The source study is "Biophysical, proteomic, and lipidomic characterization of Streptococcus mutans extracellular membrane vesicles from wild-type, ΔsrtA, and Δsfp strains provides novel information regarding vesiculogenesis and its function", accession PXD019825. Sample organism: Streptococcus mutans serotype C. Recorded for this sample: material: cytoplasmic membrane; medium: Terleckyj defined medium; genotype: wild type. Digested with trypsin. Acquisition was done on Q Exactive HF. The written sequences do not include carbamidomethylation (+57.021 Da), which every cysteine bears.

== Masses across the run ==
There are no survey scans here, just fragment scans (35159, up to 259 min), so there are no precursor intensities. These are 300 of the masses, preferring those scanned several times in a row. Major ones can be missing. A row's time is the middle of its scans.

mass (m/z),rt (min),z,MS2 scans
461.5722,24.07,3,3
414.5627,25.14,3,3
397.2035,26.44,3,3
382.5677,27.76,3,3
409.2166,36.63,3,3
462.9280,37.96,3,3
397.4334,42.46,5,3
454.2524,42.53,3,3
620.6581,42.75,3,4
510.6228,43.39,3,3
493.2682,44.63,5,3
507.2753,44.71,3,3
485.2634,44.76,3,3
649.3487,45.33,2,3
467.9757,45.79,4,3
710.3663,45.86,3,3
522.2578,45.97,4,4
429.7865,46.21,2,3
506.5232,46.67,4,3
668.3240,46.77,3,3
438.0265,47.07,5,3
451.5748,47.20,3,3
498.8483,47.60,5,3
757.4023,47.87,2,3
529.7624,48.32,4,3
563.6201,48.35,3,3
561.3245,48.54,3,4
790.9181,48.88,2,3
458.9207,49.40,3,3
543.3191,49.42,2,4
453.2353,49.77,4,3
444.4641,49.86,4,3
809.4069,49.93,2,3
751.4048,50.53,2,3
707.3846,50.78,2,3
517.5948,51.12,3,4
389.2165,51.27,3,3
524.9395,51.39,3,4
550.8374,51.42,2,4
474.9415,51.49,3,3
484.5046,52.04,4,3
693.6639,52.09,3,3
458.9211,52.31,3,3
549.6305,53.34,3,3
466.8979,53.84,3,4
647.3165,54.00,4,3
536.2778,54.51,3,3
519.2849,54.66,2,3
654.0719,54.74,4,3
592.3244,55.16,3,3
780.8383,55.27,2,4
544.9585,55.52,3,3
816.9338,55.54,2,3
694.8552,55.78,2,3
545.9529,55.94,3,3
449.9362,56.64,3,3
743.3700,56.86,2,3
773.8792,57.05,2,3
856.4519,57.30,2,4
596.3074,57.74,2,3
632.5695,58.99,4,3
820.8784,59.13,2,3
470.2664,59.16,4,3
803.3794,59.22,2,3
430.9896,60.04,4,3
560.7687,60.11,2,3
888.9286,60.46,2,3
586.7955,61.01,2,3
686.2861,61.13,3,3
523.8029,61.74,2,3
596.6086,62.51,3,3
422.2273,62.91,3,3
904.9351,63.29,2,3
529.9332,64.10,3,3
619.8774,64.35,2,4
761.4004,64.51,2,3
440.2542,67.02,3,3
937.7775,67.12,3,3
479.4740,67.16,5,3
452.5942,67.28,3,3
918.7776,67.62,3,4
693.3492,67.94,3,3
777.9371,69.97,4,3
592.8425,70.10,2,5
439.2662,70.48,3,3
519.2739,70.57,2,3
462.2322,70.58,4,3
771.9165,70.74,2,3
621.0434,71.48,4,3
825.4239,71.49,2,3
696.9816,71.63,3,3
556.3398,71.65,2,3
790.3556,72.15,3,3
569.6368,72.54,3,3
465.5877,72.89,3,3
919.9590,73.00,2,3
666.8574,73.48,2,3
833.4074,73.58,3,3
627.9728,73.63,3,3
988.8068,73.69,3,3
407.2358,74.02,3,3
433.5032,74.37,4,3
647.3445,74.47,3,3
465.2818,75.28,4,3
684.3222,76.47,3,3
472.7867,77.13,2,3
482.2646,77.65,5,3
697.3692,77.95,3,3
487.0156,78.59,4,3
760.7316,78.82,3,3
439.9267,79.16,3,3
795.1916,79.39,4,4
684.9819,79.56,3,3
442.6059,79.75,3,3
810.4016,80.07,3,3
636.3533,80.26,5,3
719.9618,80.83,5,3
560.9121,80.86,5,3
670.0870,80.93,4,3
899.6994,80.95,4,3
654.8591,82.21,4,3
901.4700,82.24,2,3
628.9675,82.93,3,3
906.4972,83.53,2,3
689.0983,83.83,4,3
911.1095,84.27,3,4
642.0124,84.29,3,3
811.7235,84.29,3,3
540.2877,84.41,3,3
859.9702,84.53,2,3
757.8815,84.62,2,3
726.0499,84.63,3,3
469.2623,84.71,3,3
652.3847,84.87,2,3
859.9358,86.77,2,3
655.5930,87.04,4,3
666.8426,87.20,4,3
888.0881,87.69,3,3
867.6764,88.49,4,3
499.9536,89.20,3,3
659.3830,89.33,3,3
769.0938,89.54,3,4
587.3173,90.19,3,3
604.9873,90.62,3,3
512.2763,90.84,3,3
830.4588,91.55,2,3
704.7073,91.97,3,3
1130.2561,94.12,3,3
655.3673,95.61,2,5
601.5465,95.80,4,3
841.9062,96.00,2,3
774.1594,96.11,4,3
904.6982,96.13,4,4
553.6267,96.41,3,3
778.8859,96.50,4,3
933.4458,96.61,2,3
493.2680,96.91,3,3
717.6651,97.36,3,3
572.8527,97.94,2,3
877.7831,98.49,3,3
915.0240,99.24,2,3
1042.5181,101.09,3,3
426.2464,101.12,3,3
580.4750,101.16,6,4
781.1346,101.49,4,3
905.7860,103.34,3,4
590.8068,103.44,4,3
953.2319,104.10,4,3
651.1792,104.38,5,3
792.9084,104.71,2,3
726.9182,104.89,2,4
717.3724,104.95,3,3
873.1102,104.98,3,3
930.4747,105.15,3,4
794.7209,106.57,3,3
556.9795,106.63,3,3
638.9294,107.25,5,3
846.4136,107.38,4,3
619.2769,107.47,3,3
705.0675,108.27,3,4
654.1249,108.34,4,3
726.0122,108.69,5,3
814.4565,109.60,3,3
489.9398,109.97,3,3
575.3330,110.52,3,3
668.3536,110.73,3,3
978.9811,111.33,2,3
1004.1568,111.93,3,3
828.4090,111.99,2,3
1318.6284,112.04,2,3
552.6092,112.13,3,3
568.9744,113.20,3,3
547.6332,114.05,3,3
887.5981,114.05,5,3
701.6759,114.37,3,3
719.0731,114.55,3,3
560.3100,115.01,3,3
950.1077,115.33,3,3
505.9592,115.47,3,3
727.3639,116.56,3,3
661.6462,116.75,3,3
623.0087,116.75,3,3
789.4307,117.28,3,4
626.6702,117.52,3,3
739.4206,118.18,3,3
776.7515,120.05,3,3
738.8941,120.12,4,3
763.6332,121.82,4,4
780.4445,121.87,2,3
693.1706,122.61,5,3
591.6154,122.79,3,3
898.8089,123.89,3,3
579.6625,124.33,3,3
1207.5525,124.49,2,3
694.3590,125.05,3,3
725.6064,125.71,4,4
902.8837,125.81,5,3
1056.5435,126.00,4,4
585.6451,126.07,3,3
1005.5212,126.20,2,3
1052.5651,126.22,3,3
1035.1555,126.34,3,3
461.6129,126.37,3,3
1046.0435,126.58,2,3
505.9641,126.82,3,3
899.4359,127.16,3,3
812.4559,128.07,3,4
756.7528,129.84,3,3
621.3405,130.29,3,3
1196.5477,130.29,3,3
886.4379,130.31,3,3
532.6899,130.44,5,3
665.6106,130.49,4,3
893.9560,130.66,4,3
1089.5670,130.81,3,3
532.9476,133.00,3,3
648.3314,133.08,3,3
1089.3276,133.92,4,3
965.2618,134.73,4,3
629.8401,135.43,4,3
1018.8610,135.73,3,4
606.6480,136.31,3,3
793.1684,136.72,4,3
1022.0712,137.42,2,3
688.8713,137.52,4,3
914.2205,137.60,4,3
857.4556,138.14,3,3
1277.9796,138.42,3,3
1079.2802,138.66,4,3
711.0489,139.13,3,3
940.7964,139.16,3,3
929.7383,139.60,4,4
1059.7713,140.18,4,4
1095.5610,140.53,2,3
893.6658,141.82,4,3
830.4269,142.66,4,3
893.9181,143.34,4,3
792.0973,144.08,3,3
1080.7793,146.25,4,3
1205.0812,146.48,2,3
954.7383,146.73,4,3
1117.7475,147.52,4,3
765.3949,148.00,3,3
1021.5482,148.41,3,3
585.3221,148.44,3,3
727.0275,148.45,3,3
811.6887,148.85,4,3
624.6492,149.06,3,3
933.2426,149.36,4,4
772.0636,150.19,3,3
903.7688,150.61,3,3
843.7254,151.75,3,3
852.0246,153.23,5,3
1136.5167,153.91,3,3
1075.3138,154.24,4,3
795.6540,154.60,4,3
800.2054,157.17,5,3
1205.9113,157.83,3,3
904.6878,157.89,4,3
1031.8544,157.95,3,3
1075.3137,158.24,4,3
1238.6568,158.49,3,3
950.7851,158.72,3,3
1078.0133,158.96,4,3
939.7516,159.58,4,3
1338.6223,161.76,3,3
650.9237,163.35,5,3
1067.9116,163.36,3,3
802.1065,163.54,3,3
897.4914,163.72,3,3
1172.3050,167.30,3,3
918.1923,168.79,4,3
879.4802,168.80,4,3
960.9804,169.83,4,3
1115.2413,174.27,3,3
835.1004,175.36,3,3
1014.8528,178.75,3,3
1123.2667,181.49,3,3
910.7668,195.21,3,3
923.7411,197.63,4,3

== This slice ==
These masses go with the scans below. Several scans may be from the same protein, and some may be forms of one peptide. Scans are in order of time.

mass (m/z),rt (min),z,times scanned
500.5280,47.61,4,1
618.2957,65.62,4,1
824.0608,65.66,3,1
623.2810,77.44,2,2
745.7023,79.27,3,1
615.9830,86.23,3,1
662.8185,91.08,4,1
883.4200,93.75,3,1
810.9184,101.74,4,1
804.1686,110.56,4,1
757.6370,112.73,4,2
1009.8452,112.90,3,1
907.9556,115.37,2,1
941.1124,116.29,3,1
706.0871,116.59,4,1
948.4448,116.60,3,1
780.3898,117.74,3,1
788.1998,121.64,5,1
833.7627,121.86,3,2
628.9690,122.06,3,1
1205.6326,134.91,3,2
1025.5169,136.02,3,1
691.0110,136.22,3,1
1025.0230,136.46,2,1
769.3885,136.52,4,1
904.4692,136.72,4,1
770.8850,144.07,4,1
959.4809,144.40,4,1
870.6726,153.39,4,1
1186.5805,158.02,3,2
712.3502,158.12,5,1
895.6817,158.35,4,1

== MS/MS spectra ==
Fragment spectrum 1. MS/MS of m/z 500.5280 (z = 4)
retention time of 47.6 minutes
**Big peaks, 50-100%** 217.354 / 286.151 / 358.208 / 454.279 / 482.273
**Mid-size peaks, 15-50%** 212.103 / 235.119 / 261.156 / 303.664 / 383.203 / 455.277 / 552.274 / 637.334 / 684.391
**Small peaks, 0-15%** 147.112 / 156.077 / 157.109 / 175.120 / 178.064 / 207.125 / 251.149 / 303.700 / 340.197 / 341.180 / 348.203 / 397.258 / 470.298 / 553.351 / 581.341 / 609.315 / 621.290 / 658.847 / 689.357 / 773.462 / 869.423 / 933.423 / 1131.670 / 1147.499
Explained peaks:
147.112 → y1
207.125 → internal-PH-CO
212.103 → internal-PN
235.119 → internal-PH
251.149 → internal-HL
261.156 → y2
286.151 → b2
340.197 → y3-H2O
341.180 → y3-NH3
348.203 → internal-PHL
358.208 → y3
383.203 → b3
454.279 → a4
482.273 → b4
552.274 → b9²⁺
581.341 → b5
869.423 → b7
Rank 1: REPVVCQPHLVLNVPNK
Conf.: almost certain
From: Thymidylate synthase (thyA, Q8DUI4)

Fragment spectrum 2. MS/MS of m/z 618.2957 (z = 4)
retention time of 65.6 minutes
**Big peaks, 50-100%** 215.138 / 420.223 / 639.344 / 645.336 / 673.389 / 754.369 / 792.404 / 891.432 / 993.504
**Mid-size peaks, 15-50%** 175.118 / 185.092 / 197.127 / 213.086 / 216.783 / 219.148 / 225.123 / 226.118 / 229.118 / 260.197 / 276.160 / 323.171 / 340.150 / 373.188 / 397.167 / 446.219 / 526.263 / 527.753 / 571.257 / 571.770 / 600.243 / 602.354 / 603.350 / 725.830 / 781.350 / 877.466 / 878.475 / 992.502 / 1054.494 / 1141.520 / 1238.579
Explained peaks:
175.118 → y1
185.092 → internal-PS
213.086 → internal-PD
226.118 → internal-PQ
229.118 → internal-VE
323.171 → b6²⁺
373.188 → internal-FPQ
397.167 → internal-PDPS
420.223 → b4
446.219 → y7²⁺
526.263 → y4
527.753 → y8²⁺
600.243 → internal-PSYHD
639.344 → y5
645.336 → b6
725.830 → y12²⁺
754.369 → y6
781.350 → y13-H2O²⁺
792.404 → b7
891.432 → y7
1054.494 → y8
1141.520 → y9
1238.579 → y10
Rank 1: SGKFPQFVEPDPSYHDISYTR
Conf.: almost certain
From: O-acetylhomoserine sulfhydrylase (cysD, Q8DTY7)

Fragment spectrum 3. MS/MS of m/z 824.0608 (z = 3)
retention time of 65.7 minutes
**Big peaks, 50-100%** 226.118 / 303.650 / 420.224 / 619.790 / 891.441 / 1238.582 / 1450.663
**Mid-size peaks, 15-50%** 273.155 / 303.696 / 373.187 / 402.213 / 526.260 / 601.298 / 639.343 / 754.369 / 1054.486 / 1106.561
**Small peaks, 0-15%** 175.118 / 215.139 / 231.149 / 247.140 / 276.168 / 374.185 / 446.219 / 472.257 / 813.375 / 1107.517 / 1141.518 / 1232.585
Same neutral mass as scan 2, at another charge and at about the same time. Shared peaks include that scan's y4, y5, y6, y7, y7²⁺, y8, y9 and y10.
Explained peaks:
175.118 → y1
226.118 → internal-PQ
273.155 → b3
276.168 → y2
373.187 → internal-FPQ
402.213 → b4-H2O
420.224 → b4
446.219 → y7²⁺
472.257 → internal-PQFV
526.260 → y4
601.298 → internal-PQFVE
619.790 → y10²⁺
639.343 → y5
754.369 → y6
891.441 → y7
1054.486 → y8
1141.518 → y9
1232.585 → b11
1238.582 → y10
1450.663 → y12
Rank 1: SGKFPQFVEPDPSYHDISYTR
Conf.: almost certain
From: O-acetylhomoserine sulfhydrylase (cysD, Q8DTY7)

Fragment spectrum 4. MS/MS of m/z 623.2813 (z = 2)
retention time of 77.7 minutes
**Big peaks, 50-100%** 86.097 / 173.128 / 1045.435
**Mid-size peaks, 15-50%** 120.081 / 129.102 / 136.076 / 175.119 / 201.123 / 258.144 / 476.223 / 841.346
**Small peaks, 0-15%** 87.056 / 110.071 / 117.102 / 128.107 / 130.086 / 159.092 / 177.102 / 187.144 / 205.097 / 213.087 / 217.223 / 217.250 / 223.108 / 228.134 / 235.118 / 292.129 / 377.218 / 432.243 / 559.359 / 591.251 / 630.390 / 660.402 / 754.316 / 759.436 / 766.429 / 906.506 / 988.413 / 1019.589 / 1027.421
Explained peaks:
86.097 → L/I immonium
120.081 → F immonium
136.076 → Y immonium
159.092 → W immonium
173.128 → a2
175.119 → y1
177.102 → internal-GF-CO
201.123 → b2
205.097 → internal-GF
258.144 → b3
292.129 → internal-GFS
476.223 → y3
591.251 → y4
754.316 → y5
841.346 → y6
988.413 → y7
1027.421 → y8-H2O
1045.435 → y8
Rank 1: SLGFSYDWDR
Conf.: almost certain
From: Leucine--tRNA ligase (leuS, Q8DS85)
Another precursor seems to contribute: VQIFEGVVISR (2+, m/z 623.86): b2 228.134, y6 630.390, y7 759.436, y8 906.506, y9 1019.589

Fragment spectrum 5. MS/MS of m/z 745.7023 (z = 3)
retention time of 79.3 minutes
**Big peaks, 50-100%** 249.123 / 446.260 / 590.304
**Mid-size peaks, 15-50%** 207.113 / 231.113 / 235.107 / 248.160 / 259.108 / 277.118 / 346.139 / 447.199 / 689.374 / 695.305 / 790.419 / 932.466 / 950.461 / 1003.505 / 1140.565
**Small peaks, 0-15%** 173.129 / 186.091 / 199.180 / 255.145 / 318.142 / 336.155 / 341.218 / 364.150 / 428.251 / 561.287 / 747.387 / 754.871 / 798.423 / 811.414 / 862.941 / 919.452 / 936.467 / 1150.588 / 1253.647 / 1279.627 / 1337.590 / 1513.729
Explained peaks:
207.113 → internal-FS-CO
235.107 → internal-FS
248.160 → y2
249.123 → a2
259.108 → b2-H2O
277.118 → b2
336.155 → a3
346.139 → b3-H2O
364.150 → b3
428.251 → y4-H2O
446.260 → y4
561.287 → y5
747.387 → y7
798.423 → y15²⁺
862.941 → y16²⁺
932.466 → y9
1003.505 → y10
1140.565 → y11
1253.647 → y12
Rank 1: EFSFETLQLHAGQSVDPTTK
Conf.: almost certain
From: O-acetylhomoserine sulfhydrylase (cysD, Q8DTY7)

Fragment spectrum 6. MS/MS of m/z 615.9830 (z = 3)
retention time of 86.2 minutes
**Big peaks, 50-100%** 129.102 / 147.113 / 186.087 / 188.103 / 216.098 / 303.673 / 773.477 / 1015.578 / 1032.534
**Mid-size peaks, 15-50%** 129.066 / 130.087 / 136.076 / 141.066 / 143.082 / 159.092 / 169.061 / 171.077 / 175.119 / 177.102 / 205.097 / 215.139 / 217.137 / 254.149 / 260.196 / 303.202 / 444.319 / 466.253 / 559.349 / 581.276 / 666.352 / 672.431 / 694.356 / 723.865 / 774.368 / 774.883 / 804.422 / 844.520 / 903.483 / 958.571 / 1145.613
Explained peaks:
129.102 → y1-H2O
130.087 → y1-NH3
147.113 → y1
159.092 → W immonium
169.061 → b2-NH3
186.087 → b2
303.202 → y3
666.352 → y11²⁺
723.865 → y12²⁺
804.422 → y7
903.483 → y8
1032.534 → y9
1145.613 → y10
Rank 1: ANLTDWLEVTREDGVK
Conf.: almost certain
From: Leucine--tRNA ligase (leuS, Q8DS85)

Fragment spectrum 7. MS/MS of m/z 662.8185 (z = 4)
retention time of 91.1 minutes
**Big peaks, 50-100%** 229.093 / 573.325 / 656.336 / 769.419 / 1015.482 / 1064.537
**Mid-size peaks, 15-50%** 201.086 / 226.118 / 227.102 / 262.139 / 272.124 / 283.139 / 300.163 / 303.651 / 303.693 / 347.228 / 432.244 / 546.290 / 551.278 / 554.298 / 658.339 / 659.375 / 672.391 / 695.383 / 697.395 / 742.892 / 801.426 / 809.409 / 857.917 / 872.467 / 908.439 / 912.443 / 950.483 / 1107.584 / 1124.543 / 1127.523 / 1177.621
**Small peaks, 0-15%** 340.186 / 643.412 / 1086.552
Explained peaks:
229.093 → b3
262.139 → y2
272.124 → internal-AEA
432.244 → y4
546.290 → y5
659.375 → y6
742.892 → y14²⁺
857.917 → y16²⁺
908.439 → y17²⁺
950.483 → y9
1064.537 → y10
1177.621 → y11
Rank 1: GGNVAEAAYTDDGLHINSGFLNGLDK
Conf.: highly likely
From: Leucine--tRNA ligase (leuS, Q8DS85)

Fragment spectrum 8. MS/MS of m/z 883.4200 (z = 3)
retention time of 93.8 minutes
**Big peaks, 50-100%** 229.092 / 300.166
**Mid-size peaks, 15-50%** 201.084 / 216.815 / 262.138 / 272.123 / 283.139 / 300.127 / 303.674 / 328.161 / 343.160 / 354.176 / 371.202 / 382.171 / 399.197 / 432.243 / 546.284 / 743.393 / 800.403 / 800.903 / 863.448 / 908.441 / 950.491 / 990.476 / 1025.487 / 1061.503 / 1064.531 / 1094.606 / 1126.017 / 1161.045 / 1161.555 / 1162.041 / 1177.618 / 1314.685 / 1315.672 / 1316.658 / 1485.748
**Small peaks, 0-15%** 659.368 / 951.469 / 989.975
Same neutral mass as scan 7, in a different charge state, but 3 min later. Recurring here: that scan's y2, y4, y5, y6, y9, y10, y11 and y17²⁺.
Explained peaks:
201.084 → internal-AE
229.092 → b3
262.138 → y2
272.123 → internal-AEA
300.166 → a4
328.161 → b4
343.160 → internal-AEAA
371.202 → a5
382.171 → b5-NH3
399.197 → b5
432.243 → y4
546.284 → y5
659.368 → y6
800.403 → y15²⁺
800.903 → y15²⁺ isotope
863.448 → y8
908.441 → y17²⁺
950.491 → y9
989.975 → y18²⁺
990.476 → y18²⁺ isotope
1025.487 → y19²⁺
1064.531 → y10
1161.045 → y22²⁺
1161.555 → y22²⁺ isotope
1177.618 → y11
1314.685 → y12
Rank 1: GGNVAEAAYTDDGLHINSGFLNGLDK
Conf.: almost certain
From: Leucine--tRNA ligase (leuS, Q8DS85)

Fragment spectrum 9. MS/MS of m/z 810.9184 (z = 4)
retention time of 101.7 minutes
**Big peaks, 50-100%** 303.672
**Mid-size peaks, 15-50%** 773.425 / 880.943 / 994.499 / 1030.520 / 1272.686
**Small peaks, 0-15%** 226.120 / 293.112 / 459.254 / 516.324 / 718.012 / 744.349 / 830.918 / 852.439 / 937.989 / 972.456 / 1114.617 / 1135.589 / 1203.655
Explained peaks:
516.324 → y5
880.943 → y15²⁺
972.456 → b10
994.499 → y17²⁺
Rank 1: DIKPSGTGESPLANLTDWLEVTREDGVKGR
Conf.: about even
From: Leucine--tRNA ligase (leuS, Q8DS85), if the peptide is right

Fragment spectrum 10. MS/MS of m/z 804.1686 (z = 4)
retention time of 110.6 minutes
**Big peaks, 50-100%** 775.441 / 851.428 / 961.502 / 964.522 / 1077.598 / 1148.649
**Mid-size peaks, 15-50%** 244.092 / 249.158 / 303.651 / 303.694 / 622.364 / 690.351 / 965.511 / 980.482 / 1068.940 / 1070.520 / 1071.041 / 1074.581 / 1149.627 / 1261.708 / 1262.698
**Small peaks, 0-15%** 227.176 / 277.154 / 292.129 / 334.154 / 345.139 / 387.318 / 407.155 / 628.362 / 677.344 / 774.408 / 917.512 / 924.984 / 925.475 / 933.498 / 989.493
Explained peaks:
227.176 → internal-IL
244.092 → internal-QD
249.158 → internal-IY-CO
277.154 → internal-IY
292.129 → internal-YQ
334.154 → internal-FW
345.139 → internal-DQT
407.155 → internal-YQD
622.364 → y5
628.362 → b6
775.441 → b7
851.428 → y7
924.984 → y16²⁺
961.502 → b8
964.522 → y8
980.482 → y17-NH3²⁺
1070.520 → y18²⁺
1074.581 → b9
1077.598 → y9
1148.649 → y10
1261.708 → y11
Rank 1: SAIKEVFWIYQDQTNELAILNDKYGVR
Conf.: highly likely
From: Thymidylate synthase (thyA, Q8DUI4)

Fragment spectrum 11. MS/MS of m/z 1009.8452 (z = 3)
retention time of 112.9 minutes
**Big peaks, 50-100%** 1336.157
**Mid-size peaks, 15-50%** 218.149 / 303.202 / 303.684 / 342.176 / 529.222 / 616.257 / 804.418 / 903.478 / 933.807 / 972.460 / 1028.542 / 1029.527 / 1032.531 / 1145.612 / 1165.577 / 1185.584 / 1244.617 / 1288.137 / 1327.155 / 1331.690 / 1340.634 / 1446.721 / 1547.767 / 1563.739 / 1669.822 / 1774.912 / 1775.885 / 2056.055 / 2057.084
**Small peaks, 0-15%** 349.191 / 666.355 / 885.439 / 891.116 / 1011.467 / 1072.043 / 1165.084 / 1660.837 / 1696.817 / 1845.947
Relative to scan 6, this peptide measures about 1181.59 Da heavier. Shared peaks include scan 6's y3, y7, y8, y9, y10 and y11²⁺.
Explained peaks:
303.202 → y3
529.222 → internal-PSGTGE
666.355 → y11²⁺
804.418 → y7
885.439 → b9
903.478 → y8
933.807 → y26³⁺
972.460 → b10
1028.542 → y18²⁺
1032.531 → y9
1072.043 → y19²⁺
1145.612 → y10
1165.084 → y21²⁺
1165.577 → b12-NH3
1327.155 → y25-H2O²⁺
1331.690 → y11
1336.157 → y25²⁺
1446.721 → y12
1547.767 → y13
1660.837 → y14
1696.817 → b17
1774.912 → y15
1845.947 → y16
2056.055 → y18
Rank 1: DIKPSGTGESPLANLTDWLEVTREDGVK
Conf.: almost certain
From: Leucine--tRNA ligase (leuS, Q8DS85)

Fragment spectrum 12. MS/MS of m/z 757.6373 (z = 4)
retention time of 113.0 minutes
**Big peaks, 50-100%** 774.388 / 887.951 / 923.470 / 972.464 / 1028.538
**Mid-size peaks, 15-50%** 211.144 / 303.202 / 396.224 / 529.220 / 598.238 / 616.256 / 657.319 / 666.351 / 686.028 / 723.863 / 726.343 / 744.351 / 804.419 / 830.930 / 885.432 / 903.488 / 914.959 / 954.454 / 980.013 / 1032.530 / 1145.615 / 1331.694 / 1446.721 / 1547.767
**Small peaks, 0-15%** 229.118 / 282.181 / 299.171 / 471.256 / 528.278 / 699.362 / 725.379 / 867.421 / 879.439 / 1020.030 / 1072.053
The same neutral mass as scan 11, in a different charge state and at about the same time. The peaks in common include that scan's y9, y10, y11, y11²⁺, y12, y13, y18²⁺ and y19²⁺.
Explained peaks:
211.144 → internal-PL
229.118 → b2
282.181 → internal-PLA
299.171 → internal-LAN
303.202 → y3
396.224 → internal-PLAN
528.278 → internal-WLEV
666.351 → y11²⁺
686.028 → y18³⁺
699.362 → b7
723.863 → y12²⁺
774.388 → y13²⁺
804.419 → y7
830.930 → y14²⁺
867.421 → b9-H2O
879.439 → y15-NH3²⁺
885.432 → b9
887.951 → y15²⁺
903.488 → y8
914.959 → y16-NH3²⁺
923.470 → y16²⁺
954.454 → b10-H2O
972.464 → b10
980.013 → y17²⁺
1020.030 → y18-NH3²⁺
1028.538 → y18²⁺
1032.530 → y9
1072.053 → y19²⁺
1145.615 → y10
1331.694 → y11
1446.721 → y12
1547.767 → y13
Rank 1: DIKPSGTGESPLANLTDWLEVTREDGVK
Conf.: almost certain
From: Leucine--tRNA ligase (leuS, Q8DS85)

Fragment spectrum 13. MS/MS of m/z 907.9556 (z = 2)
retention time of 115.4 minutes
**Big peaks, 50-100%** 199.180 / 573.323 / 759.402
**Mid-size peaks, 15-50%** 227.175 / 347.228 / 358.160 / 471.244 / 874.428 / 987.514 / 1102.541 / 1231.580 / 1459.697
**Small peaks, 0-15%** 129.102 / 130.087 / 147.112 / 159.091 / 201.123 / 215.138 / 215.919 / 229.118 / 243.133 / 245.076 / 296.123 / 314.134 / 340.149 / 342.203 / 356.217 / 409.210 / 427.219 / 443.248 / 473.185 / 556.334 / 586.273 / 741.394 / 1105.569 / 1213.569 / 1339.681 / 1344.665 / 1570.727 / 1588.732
Explained peaks:
129.102 → y1-H2O
130.087 → y1-NH3
147.112 → y1
159.091 → W immonium
199.180 → a2
201.123 → internal-SI
215.138 → internal-LE-CO
227.175 → b2
229.118 → internal-DL
243.133 → internal-LE
245.076 → internal-ED
296.123 → internal-PES-H2O
314.134 → internal-PES
340.149 → internal-LED-H2O
347.228 → y3
356.217 → b3
358.160 → internal-LED
427.219 → internal-PESI
443.248 → a4
471.244 → b4
473.185 → internal-DLED
573.323 → y5
741.394 → y6-H2O
759.402 → y6
874.428 → y7
987.514 → y8
1102.541 → y9
1213.569 → y10-H2O
1231.580 → y10
1344.665 → y11
1459.697 → y12
1570.727 → y13-H2O
1588.732 → y13
Rank 1: LLEDLEDLDWPESIK
Conf.: almost certain
From: Leucine--tRNA ligase (leuS, Q8DS85)

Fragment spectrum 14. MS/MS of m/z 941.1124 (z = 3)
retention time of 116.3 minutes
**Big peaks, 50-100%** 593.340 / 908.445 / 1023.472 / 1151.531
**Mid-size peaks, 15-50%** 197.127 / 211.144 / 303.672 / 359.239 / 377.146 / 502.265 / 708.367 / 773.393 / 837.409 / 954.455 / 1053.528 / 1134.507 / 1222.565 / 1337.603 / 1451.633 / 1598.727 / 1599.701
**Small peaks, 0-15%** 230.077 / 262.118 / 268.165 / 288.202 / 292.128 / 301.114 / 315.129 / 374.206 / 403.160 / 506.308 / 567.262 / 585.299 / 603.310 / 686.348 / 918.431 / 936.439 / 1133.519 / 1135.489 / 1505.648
Explained peaks:
197.127 → internal-VP
211.144 → internal-PI
230.077 → internal-ND
262.118 → internal-FN
268.165 → b3
288.202 → y2
292.128 → internal-YQ
301.114 → internal-NDA
315.129 → internal-DAQ
359.239 → y3
374.206 → internal-PIY
377.146 → internal-FND
502.265 → internal-PIYQ
506.308 → y4
567.262 → y10-H2O²⁺
593.340 → y5
603.310 → internal-PIYQT
708.367 → y6
837.409 → y7
908.445 → y8
1023.472 → y9
1133.519 → y10-H2O
1134.507 → y10-NH3
1151.531 → y10
1222.565 → y11
1337.603 → y12
1451.633 → y13
Rank 1: AVPIYQTTSYVFNDAQDAEDSFALR
Conf.: almost certain
From: O-acetylhomoserine sulfhydrylase (cysD, Q8DTY7)

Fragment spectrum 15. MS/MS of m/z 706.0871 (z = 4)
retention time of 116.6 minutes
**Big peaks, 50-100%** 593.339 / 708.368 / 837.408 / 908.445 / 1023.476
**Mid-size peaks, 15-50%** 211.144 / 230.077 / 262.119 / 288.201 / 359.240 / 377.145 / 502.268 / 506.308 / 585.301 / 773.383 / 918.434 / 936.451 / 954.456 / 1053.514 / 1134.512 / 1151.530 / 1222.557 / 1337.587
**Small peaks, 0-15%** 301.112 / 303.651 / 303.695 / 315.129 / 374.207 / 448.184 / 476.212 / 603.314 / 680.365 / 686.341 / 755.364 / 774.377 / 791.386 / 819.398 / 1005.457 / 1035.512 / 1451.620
The same neutral mass as scan 14, in a different charge state and at about the same time. Recurring here: that scan's y6, y7, y8, y9, y10, y11, y12 and y13.
Explained peaks:
211.144 → internal-PI
230.077 → internal-ND
262.119 → internal-FN
288.201 → y2
301.112 → internal-NDA
315.129 → internal-DAQ
359.240 → y3
374.207 → internal-PIY
377.145 → internal-FND
448.184 → internal-FNDA
476.212 → internal-VFND
502.268 → internal-PIYQ
506.308 → y4
593.339 → y5
603.314 → internal-PIYQT
708.368 → y6
819.398 → y7-H2O
837.408 → y7
908.445 → y8
1005.457 → y9-H2O
1023.476 → y9
1134.512 → y10-NH3
1151.530 → y10
1222.557 → y11
1337.587 → y12
1451.620 → y13
Rank 1: AVPIYQTTSYVFNDAQDAEDSFALR
Conf.: almost certain
From: O-acetylhomoserine sulfhydrylase (cysD, Q8DTY7)

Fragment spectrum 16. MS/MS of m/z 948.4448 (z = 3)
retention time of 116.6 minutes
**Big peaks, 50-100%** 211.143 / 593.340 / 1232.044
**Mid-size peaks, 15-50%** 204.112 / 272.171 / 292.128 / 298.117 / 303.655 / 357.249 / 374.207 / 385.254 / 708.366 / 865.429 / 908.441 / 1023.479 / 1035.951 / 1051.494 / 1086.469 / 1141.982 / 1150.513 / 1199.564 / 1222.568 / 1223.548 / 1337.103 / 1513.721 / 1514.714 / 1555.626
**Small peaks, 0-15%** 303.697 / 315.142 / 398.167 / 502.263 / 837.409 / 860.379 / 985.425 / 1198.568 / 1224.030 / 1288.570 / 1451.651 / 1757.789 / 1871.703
Relative to scan 15, the neutral mass is about 21.99 Da heavier. Shared peaks include that scan's y5, y6, y7, y8, y9 and y11.
Explained peaks:
211.143 → internal-PI
292.128 → internal-YQ
374.207 → internal-PIY
502.263 → internal-PIYQ
593.340 → y5
708.366 → y6
837.409 → y7
860.379 → y15²⁺
908.441 → y8
985.425 → y17²⁺
1023.479 → y9
1035.951 → y18²⁺
1086.469 → y19²⁺
1141.982 → y20-NH3²⁺
1150.513 → y20²⁺
1222.568 → y11
1232.044 → y21²⁺
1288.570 → y22²⁺
1337.103 → y23²⁺
Rank 1: AVPIYQTTSYVFNDAQDAEDSFALR, carrying a sodium ion in place of a proton (+21.982 Da) at an undetermined site
Conf.: highly likely
From: O-acetylhomoserine sulfhydrylase (cysD, Q8DTY7)

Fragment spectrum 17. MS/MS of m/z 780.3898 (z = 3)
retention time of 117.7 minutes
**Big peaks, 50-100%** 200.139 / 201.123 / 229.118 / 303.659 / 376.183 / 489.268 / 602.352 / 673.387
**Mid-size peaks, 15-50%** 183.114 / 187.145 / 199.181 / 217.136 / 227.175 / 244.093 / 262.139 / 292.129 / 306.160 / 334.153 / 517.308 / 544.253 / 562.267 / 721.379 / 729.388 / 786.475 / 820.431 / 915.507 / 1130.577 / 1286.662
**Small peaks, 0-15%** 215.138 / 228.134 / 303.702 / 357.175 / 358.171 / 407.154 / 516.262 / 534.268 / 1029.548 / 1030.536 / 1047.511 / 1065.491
Explained peaks:
199.181 → internal-IL-CO
200.139 → internal-LN-CO
201.123 → a2
227.175 → internal-IL
228.134 → internal-LN
229.118 → b2
244.093 → internal-QD
262.139 → y2
292.129 → internal-YQ
306.160 → internal-FW-CO
334.153 → internal-FW
357.175 → internal-NEL
358.171 → b3-H2O
376.183 → b3
407.154 → internal-YQD
489.268 → y4
534.268 → a4
544.253 → b4-H2O
562.267 → b4
602.352 → y5
673.387 → y6
786.475 → y7
915.507 → y8
1029.548 → y9
1047.511 → y17-NH3²⁺
Rank 1: EVFWIYQDQTNELAILNDK
Conf.: almost certain
From: Thymidylate synthase (thyA, Q8DUI4)

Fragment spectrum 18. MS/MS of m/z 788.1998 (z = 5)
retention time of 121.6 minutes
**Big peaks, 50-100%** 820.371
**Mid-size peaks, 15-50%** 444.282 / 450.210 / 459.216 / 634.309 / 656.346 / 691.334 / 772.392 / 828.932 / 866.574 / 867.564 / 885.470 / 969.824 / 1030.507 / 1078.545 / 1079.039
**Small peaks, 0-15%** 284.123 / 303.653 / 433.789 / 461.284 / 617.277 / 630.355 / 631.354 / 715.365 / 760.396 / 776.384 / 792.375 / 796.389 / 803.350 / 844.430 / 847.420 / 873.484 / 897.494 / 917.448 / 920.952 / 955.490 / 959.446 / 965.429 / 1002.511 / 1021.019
Explained peaks:
284.123 → internal-GEP
433.789 → y8²⁺
444.282 → y4
450.210 → b7-H2O²⁺
459.216 → b7²⁺
461.284 → internal-PIIH
617.277 → b4-NH3
634.309 → b4
691.334 → b5
792.375 → a6
803.350 → b6-NH3
820.371 → b6
866.574 → y8
969.824 → y26³⁺
1002.511 → a8
1030.507 → b8
Rank 1: QRYWGEPIPIIHWEDGTSTALPENELPLVLPVTK + a calcium ion in place of two protons (+37.947 Da) (site open)
Conf.: about even
From: Leucine--tRNA ligase (leuS, Q8DS85), if the peptide is right

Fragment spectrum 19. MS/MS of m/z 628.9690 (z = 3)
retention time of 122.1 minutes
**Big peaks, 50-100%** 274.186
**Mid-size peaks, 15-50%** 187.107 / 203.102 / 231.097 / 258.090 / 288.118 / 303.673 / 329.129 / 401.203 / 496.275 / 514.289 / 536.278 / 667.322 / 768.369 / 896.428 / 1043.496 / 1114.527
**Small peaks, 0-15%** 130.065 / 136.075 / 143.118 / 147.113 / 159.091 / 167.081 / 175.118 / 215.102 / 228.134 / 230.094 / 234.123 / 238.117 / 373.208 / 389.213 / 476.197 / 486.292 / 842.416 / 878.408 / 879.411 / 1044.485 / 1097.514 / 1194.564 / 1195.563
Explained peaks:
175.118 → y1
187.107 → internal-DV-CO
203.102 → a2
215.102 → internal-DV
230.094 → internal-PC-CO
231.097 → b2
258.090 → internal-PC
274.186 → y2
288.118 → b3
329.129 → internal-PCA
373.208 → a4
389.213 → y3
401.203 → b4
476.197 → internal-PCAF
486.292 → a5
496.275 → b5-H2O
514.289 → b5
536.278 → y4
667.322 → y5
768.369 → y6
896.428 → y7
1043.496 → y8
1097.514 → y9-NH3
1114.527 → y9
Rank 1: TEGLLPCAFQTMFDVR
Conf.: almost certain
From: a variant or close relative of Thymidylate synthase (thyA, Q8DUI4)

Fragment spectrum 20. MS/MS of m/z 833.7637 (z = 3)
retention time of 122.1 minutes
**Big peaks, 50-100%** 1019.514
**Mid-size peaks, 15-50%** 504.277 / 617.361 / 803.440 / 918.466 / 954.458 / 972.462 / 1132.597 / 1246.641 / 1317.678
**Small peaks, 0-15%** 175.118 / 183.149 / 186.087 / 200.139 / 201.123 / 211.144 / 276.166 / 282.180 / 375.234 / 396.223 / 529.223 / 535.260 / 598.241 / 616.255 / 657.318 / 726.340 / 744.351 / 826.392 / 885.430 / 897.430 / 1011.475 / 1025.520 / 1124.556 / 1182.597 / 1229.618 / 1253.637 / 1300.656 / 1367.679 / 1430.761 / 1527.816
Compared with scan 11, this peptide measures about 528.24 Da lighter. The peaks in common include scan 11's b9 and b10. Shifted by that mass: that scan's y7 to 276.166 (y2 here), y8 to 375.234 (y3 here), y9 to 504.277 (y4 here), y10 to 617.361 (y5 here), y11 to 803.440 (y6 here).
Explained peaks:
175.118 → y1
183.149 → internal-PL-CO
186.087 → internal-AN
201.123 → a2
211.144 → internal-PL
276.166 → y2
282.180 → internal-PLA
375.234 → y3
396.223 → internal-PLAN
504.277 → y4
529.223 → internal-PSGTGE
535.260 → b11²⁺
617.361 → y5
803.440 → y6
885.430 → b9
918.466 → y7
954.458 → b10-H2O
972.462 → b10
1019.514 → y8
1132.597 → y9
1182.597 → b12
1229.618 → y10-NH3
1246.641 → y10
1253.637 → b13
1300.656 → y11-NH3
1317.678 → y11
1367.679 → b14
1430.761 → y12
1527.816 → y13
Rank 1: DIKPSGTGESPLANLTDWLEVTR
Conf.: almost certain
From: Leucine--tRNA ligase (leuS, Q8DS85)

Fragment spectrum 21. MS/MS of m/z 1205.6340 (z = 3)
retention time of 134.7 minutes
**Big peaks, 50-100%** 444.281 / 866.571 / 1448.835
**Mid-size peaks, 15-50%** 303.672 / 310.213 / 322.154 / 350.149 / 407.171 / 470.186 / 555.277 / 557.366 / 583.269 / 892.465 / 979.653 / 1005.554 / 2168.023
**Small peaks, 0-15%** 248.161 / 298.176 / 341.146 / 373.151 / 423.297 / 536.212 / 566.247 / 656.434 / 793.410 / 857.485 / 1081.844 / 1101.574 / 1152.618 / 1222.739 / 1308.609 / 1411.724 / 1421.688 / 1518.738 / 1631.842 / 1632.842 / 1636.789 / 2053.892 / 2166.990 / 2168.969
Explained peaks:
248.161 → y2
298.176 → internal-PVT
310.213 → internal-PLV
322.154 → a2
341.146 → internal-PEN
350.149 → b2
373.151 → internal-WGE
407.171 → b3
423.297 → internal-LPLV
444.281 → y4
470.186 → internal-PENE
536.212 → b4
557.366 → y5
583.269 → internal-PENEL
656.434 → y6
866.571 → y8
979.653 → y9
1222.739 → y11
1448.835 → y13
1636.789 → b13
Rank 1: YWGEPIPIIHWEDGTSTALPENELPLVLPVTK
Conf.: highly likely
From: Leucine--tRNA ligase (leuS, Q8DS85)

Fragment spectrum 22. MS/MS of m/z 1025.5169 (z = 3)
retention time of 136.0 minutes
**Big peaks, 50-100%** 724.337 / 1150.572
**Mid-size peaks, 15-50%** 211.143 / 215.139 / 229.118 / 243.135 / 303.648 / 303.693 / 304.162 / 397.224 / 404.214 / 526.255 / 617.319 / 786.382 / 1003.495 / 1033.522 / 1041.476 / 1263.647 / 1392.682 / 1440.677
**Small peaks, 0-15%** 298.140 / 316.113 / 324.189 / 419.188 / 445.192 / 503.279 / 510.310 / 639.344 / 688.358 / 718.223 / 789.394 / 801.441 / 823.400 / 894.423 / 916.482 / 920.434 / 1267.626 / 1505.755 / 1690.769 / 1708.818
Explained peaks:
215.139 → a2
243.135 → b2
304.162 → y2
397.224 → internal-PIW
419.188 → y3
639.344 → b5
724.337 → y6
823.400 → y7
1041.476 → y9
1440.677 → y14
1690.769 → y16
Rank 1: EIPIWIADYVLASYGTGAIM(ox)AVPAHDER
Conf.: highly likely
From: Leucine--tRNA ligase (leuS, Q8DS85)
Another precursor seems to contribute: EVIDSLEIFSDLANVADAK (2+, m/z 1025.02): b2 229.118, y4 404.214, y5 503.279, y6 617.319, y7 688.358, b7 786.382, y8 801.441, y11 1150.572, y12 1263.647

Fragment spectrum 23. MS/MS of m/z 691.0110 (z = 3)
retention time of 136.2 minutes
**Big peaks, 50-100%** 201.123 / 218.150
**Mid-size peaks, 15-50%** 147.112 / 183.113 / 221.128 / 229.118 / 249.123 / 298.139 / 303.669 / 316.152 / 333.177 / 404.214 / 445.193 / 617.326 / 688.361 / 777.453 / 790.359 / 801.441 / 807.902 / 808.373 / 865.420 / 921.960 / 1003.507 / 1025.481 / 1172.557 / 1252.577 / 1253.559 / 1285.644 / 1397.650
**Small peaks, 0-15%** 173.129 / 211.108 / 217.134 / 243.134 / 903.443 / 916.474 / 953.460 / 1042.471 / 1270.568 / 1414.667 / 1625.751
Explained peaks:
147.112 → y1
201.123 → a2
211.108 → b2-H2O
218.150 → y2
229.118 → b2
316.152 → y3-NH3
333.177 → y3
404.214 → y4
617.326 → y6
688.361 → y7
790.359 → b7-H2O
801.441 → y8
807.902 → y15²⁺
808.373 → b7
865.420 → y16²⁺
903.443 → b8-H2O
916.474 → y9
921.960 → y17²⁺
1003.507 → y10
1252.577 → b11-H2O
1270.568 → b11
1397.650 → y13-NH3
Rank 1: EVIDSLEIFSDLANVADAK with a sodium ion in place of a proton (+21.982 Da) (unlocalised)
Conf.: highly likely
From: O-acetylhomoserine sulfhydrylase (cysD, Q8DTY7)

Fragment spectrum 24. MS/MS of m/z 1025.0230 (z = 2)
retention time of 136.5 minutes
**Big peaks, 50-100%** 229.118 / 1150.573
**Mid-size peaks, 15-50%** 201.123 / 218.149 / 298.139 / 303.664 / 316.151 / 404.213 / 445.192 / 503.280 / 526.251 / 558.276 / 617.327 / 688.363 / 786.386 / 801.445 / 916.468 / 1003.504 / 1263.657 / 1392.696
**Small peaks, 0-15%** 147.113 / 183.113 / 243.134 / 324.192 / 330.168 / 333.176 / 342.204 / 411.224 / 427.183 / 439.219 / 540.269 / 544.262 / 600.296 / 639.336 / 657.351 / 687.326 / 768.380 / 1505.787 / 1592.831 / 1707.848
Against scan 23, this peptide measures about 21.98 Da lighter. Shared peaks include scan 23's y2, y3, y4, y6, y7, y8, y9 and y10. Moved by the same mass: scan 23's b7 to 786.386.
Explained peaks:
147.113 → y1
201.123 → a2
218.149 → y2
229.118 → b2
243.134 → internal-LE
316.151 → y3-NH3
324.192 → b3-H2O
330.168 → internal-SLE
333.176 → y3
342.204 → b3
404.213 → y4
439.219 → b4-H2O
445.192 → internal-DSLE
503.280 → y5
526.251 → b5-H2O
544.262 → b5
600.296 → y6-NH3
617.327 → y6
639.336 → b6-H2O
657.351 → b6
688.363 → y7
768.380 → b7-H2O
786.386 → b7
801.445 → y8
916.468 → y9
1003.504 → y10
1150.573 → y11
1263.657 → y12
1392.696 → y13
1505.787 → y14
1592.831 → y15
1707.848 → y16
Rank 1: EVIDSLEIFSDLANVADAK
Conf.: almost certain
From: O-acetylhomoserine sulfhydrylase (cysD, Q8DTY7)

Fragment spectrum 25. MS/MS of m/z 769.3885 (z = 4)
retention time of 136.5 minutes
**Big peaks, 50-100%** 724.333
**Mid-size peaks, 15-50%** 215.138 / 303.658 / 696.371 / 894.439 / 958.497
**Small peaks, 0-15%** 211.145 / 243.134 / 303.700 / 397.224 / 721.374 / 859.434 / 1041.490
Same neutral mass as scan 22, at another charge and at about the same time. Recurring here: scan 22's b2, y6 and y9.
Explained peaks:
211.145 → internal-IP
215.138 → a2
243.134 → b2
397.224 → internal-PIW
696.371 → internal-PIWIAD
724.333 → y6
894.439 → y8
1041.490 → y9
Rank 1: EIPIWIADYVLASYGTGAIM(ox)AVPAHDER
Conf.: about even
From: Leucine--tRNA ligase (leuS, Q8DS85), if the peptide is right

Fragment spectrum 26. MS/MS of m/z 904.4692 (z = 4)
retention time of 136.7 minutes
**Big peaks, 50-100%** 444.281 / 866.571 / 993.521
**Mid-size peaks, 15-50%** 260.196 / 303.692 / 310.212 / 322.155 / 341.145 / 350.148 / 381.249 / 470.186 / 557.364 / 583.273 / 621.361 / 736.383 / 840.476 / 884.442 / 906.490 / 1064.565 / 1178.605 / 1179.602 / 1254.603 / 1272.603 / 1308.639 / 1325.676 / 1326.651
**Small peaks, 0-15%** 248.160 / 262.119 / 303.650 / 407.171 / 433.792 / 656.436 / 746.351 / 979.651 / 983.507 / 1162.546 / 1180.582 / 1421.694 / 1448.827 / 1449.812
The same neutral mass as scan 21, at another charge, but 2 min later. The peaks in common include scan 21's b3, y2, y4, y5, y6, y8, y9 and y13.
Explained peaks:
248.160 → y2
310.212 → internal-PLV
322.155 → a2
341.145 → internal-PEN
350.148 → b2
407.171 → b3
433.792 → y8²⁺
444.281 → y4
470.186 → internal-PENE
557.364 → y5
583.273 → internal-PENEL
656.436 → y6
746.351 → b6
866.571 → y8
979.651 → y9
1448.827 → y13
Rank 1: YWGEPIPIIHWEDGTSTALPENELPLVLPVTK
Conf.: highly likely
From: Leucine--tRNA ligase (leuS, Q8DS85)
Another precursor seems to contribute: VLVSVENVDTDTIFNASGLDFDVLK (3+, m/z 904.13): y2 260.196, y5 621.361, y6 736.383, b8 840.476, y8 906.490, y9 993.521, y10 1064.565, y11 1178.605, y12 1325.676

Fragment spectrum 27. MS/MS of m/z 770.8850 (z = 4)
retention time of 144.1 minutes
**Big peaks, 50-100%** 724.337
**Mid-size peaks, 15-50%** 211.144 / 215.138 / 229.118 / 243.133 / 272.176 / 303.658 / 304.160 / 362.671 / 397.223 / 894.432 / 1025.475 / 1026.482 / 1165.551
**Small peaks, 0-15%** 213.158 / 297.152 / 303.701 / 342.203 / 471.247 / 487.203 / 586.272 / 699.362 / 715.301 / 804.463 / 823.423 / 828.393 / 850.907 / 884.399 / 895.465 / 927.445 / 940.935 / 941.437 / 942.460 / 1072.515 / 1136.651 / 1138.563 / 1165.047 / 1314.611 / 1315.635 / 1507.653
Explained peaks: nothing assigned
Rank 1: no confident match

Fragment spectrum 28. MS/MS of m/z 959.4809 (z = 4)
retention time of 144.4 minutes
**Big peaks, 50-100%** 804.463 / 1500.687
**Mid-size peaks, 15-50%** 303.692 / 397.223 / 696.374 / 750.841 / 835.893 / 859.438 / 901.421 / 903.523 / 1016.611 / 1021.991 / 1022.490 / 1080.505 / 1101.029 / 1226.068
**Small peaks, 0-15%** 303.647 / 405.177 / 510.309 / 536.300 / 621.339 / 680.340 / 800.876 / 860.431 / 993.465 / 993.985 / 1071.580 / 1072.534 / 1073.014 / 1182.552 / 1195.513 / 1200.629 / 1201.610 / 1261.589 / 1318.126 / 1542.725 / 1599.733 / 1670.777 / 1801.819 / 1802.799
Explained peaks:
397.223 → internal-PIW
510.309 → internal-IPIW
621.339 → b5-H2O
680.340 → y5
750.841 → y12²⁺
835.893 → y14²⁺
901.421 → y15²⁺
993.465 → y17²⁺
1021.991 → y18²⁺
1022.490 → y18²⁺ isotope
1072.534 → y19²⁺
1080.505 → y8
1101.029 → y20²⁺
1182.552 → y21²⁺
1200.629 → b10
1226.068 → y22²⁺
1261.589 → y23²⁺
1318.126 → y24²⁺
1500.687 → y12
1599.733 → y13
1670.777 → y14
1801.819 → y15
Rank 1: EIPIWIADYVLASYGTGAIMAVPAHDERDWEFAK
Conf.: highly likely
From: Leucine--tRNA ligase (leuS, Q8DS85)

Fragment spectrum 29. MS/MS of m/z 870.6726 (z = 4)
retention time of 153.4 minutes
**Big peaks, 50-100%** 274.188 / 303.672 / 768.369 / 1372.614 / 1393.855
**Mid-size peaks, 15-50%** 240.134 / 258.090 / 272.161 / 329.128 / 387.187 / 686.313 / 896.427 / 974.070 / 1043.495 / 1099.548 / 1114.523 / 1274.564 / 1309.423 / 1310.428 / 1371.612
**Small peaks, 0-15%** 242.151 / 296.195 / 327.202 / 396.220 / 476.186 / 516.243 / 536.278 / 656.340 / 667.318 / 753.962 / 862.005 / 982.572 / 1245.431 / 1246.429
Compared with scan 19, this peptide measures about 1594.78 Da heavier. The peaks in common include that scan's y2, y4, y5, y6, y7, y8 and y9.
Explained peaks:
258.090 → internal-PC
274.188 → y2
327.202 → b3
329.128 → internal-PCA
396.220 → b4-H2O
536.278 → y4
667.318 → y5
686.313 → y11²⁺
768.369 → y6
896.427 → y7
1043.495 → y8
1114.523 → y9
1274.564 → y10
1371.612 → y11
1372.614 → y11 isotope
Rank 1: NVISLWDYEAFEKTEGLLPCAFQTMFDVR
Conf.: highly likely
From: a variant or close relative of Thymidylate synthase (thyA, Q8DUI4)

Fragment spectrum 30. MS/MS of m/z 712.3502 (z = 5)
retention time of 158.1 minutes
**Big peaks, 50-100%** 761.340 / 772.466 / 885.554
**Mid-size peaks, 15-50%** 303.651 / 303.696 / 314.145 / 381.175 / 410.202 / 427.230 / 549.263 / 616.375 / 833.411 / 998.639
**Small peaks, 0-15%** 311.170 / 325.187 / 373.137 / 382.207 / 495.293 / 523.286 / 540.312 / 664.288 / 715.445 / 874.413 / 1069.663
Explained peaks:
311.170 → internal-PVN
373.137 → internal-NEE
381.175 → y7²⁺
549.263 → y5
664.288 → y6
761.340 → y7
833.411 → b8
Rank 1: GLAYEAEVPVNWVEELGTAIANEEVLPDGTSER
Conf.: about even
From: Leucine--tRNA ligase (leuS, Q8DS85), if the peptide is right
Another precursor seems to contribute: LGANAILGVSIAVAR (2+, m/z 712.93): b5 427.230, b6 540.312, y6 616.375, y7 715.445, y8 772.466, y9 885.554, y10 998.639

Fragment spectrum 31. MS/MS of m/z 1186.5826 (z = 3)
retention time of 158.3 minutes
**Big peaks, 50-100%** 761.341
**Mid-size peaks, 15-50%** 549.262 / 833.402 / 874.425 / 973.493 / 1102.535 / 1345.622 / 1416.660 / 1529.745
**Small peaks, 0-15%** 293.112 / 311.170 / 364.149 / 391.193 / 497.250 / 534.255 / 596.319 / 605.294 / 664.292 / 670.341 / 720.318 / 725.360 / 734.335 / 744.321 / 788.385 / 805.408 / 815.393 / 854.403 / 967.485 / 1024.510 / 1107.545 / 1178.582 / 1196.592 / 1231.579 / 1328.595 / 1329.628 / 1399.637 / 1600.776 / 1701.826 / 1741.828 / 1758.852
Explained peaks:
293.112 → internal-YE
311.170 → internal-PVN
364.149 → internal-AYE
391.193 → y3
497.250 → internal-PVNW
534.255 → b5
549.262 → y5
596.319 → internal-PVNWV
605.294 → b6
664.292 → y6
725.360 → internal-PVNWVE
734.335 → b7
744.321 → y7-NH3
761.341 → y7
805.408 → a8
815.393 → b8-H2O
833.402 → b8
874.425 → y8
973.493 → y9
1102.535 → y10
1231.579 → y11
1328.595 → y12-NH3
1345.622 → y12
1399.637 → y13-NH3
1416.660 → y13
1529.745 → y14
1600.776 → y15
1701.826 → y16
1741.828 → y17-NH3
1758.852 → y17
Rank 1: GLAYEAEVPVNWVEELGTAIANEEVLPDGTSER
Conf.: almost certain
From: Leucine--tRNA ligase (leuS, Q8DS85)

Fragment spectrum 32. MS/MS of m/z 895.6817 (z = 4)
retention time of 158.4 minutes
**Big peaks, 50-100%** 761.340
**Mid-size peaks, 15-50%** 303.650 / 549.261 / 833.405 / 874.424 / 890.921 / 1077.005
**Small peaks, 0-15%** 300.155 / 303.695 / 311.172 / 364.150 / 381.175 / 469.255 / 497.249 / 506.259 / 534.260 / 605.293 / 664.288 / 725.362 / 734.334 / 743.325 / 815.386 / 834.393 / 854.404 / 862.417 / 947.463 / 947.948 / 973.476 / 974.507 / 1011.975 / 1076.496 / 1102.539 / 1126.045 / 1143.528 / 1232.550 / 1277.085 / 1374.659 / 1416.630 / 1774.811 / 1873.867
Relative to scan 31, this peptide measures about 21.97 Da heavier. Recurring here: scan 31's b6, b7, b8, y5, y6, y7, y8 and y10.
Explained peaks:
300.155 → internal-AEV
311.172 → internal-PVN
364.150 → internal-AYE
381.175 → y7²⁺
497.249 → internal-PVNW
506.259 → a5
534.260 → b5
549.261 → y5
605.293 → b6
664.288 → y6
725.362 → internal-PVNWVE
734.334 → b7
743.325 → y7-H2O
761.340 → y7
815.386 → b8-H2O
833.405 → b8
862.417 → y16²⁺
874.424 → y8
890.921 → y17²⁺
947.463 → y18²⁺
1011.975 → y19²⁺
1076.496 → y20²⁺
1077.005 → y20²⁺ isotope
1102.539 → y10
1126.045 → y21²⁺
Rank 1: GLAYEAEVPVNWVEELGTAIANEEVLPDGTSER, carrying a sodium ion in place of a proton (+21.982 Da) at an undetermined site
Conf.: highly likely
From: Leucine--tRNA ligase (leuS, Q8DS85)

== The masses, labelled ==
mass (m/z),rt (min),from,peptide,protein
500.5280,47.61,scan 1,REPVVCQPHLVLNVPNK,thyA
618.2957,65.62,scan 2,SGKFPQFVEPDPSYHDISYTR,cysD
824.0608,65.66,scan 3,SGKFPQFVEPDPSYHDISYTR,cysD
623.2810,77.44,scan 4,SLGFSYDWDR,leuS
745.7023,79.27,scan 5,EFSFETLQLHAGQSVDPTTK,cysD
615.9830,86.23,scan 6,ANLTDWLEVTREDGVK,leuS
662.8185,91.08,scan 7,GGNVAEAAYTDDGLHINSGFLNGLDK,leuS
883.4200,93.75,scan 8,GGNVAEAAYTDDGLHINSGFLNGLDK,leuS
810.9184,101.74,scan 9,DIKPSGTGESPLANLTDWLEVTREDGVKGR (uncertain),"leuS, if the peptide is right"
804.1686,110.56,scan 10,SAIKEVFWIYQDQTNELAILNDKYGVR,thyA
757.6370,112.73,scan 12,DIKPSGTGESPLANLTDWLEVTREDGVK,leuS
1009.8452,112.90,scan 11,DIKPSGTGESPLANLTDWLEVTREDGVK,leuS
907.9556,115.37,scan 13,LLEDLEDLDWPESIK,leuS
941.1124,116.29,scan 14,AVPIYQTTSYVFNDAQDAEDSFALR,cysD
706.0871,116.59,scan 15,AVPIYQTTSYVFNDAQDAEDSFALR,cysD
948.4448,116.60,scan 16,"AVPIYQTTSYVFNDAQDAEDSFALR, carrying a sodium ion in place of a proton (+21.982 Da) at an undetermined site",cysD
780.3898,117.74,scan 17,EVFWIYQDQTNELAILNDK,thyA
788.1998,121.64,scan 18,"QRYWGEPIPIIHWEDGTSTALPENELPLVLPVTK, carrying a calcium ion in place of two protons (+37.947 Da) at an undetermined site (only a guess)","leuS, if the peptide is right"
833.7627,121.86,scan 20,DIKPSGTGESPLANLTDWLEVTR,leuS
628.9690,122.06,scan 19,TEGLLPCAFQTMFDVR,a variant or close relative of thyA
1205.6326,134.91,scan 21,YWGEPIPIIHWEDGTSTALPENELPLVLPVTK,leuS
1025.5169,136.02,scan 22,EIPIWIADYVLASYGTGAIM(ox)AVPAHDER,leuS
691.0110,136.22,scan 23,"EVIDSLEIFSDLANVADAK plus a sodium ion in place of a proton (+21.982 Da), site not determined",cysD
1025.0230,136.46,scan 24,EVIDSLEIFSDLANVADAK,cysD
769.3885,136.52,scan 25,EIPIWIADYVLASYGTGAIM(ox)AVPAHDER (uncertain),"leuS, if the peptide is right"
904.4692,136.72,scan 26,YWGEPIPIIHWEDGTSTALPENELPLVLPVTK,leuS
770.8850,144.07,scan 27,unknown,-
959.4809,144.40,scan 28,EIPIWIADYVLASYGTGAIMAVPAHDERDWEFAK,leuS
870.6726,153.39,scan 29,NVISLWDYEAFEKTEGLLPCAFQTMFDVR,a variant or close relative of thyA
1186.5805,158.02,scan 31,GLAYEAEVPVNWVEELGTAIANEEVLPDGTSER,leuS
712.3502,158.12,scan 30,GLAYEAEVPVNWVEELGTAIANEEVLPDGTSER (uncertain),"leuS, if the peptide is right"
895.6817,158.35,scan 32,"GLAYEAEVPVNWVEELGTAIANEEVLPDGTSER, carrying a sodium ion in place of a proton (+21.982 Da) at an undetermined site",leuS

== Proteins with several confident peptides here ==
- Scans 1, 10, 17, 19 and 29: 5 peptides of Thymidylate synthase (thyA, Q8DUI4) or of its close relatives.
- Scans 2, 3, 5, 14, 15, 16, 23 and 24: 4 peptides of O-acetylhomoserine sulfhydrylase (cysD, Q8DTY7). These scans cover residues 15-34, 37-61, 243-263 and 367-385 of its 437 residues.
- Scans 4, 6, 7, 8, 11, 12, 13, 20, 21, 22, 26, 28, 31 and 32: 10 peptides of Leucine--tRNA ligase (leuS, Q8DS85). These scans cover residues 114-123, 147-179, 203-217, 319-352, 364-389 and 424-483 of its 833 residues. Scans 9, 18, 25 and 30 may belong here too.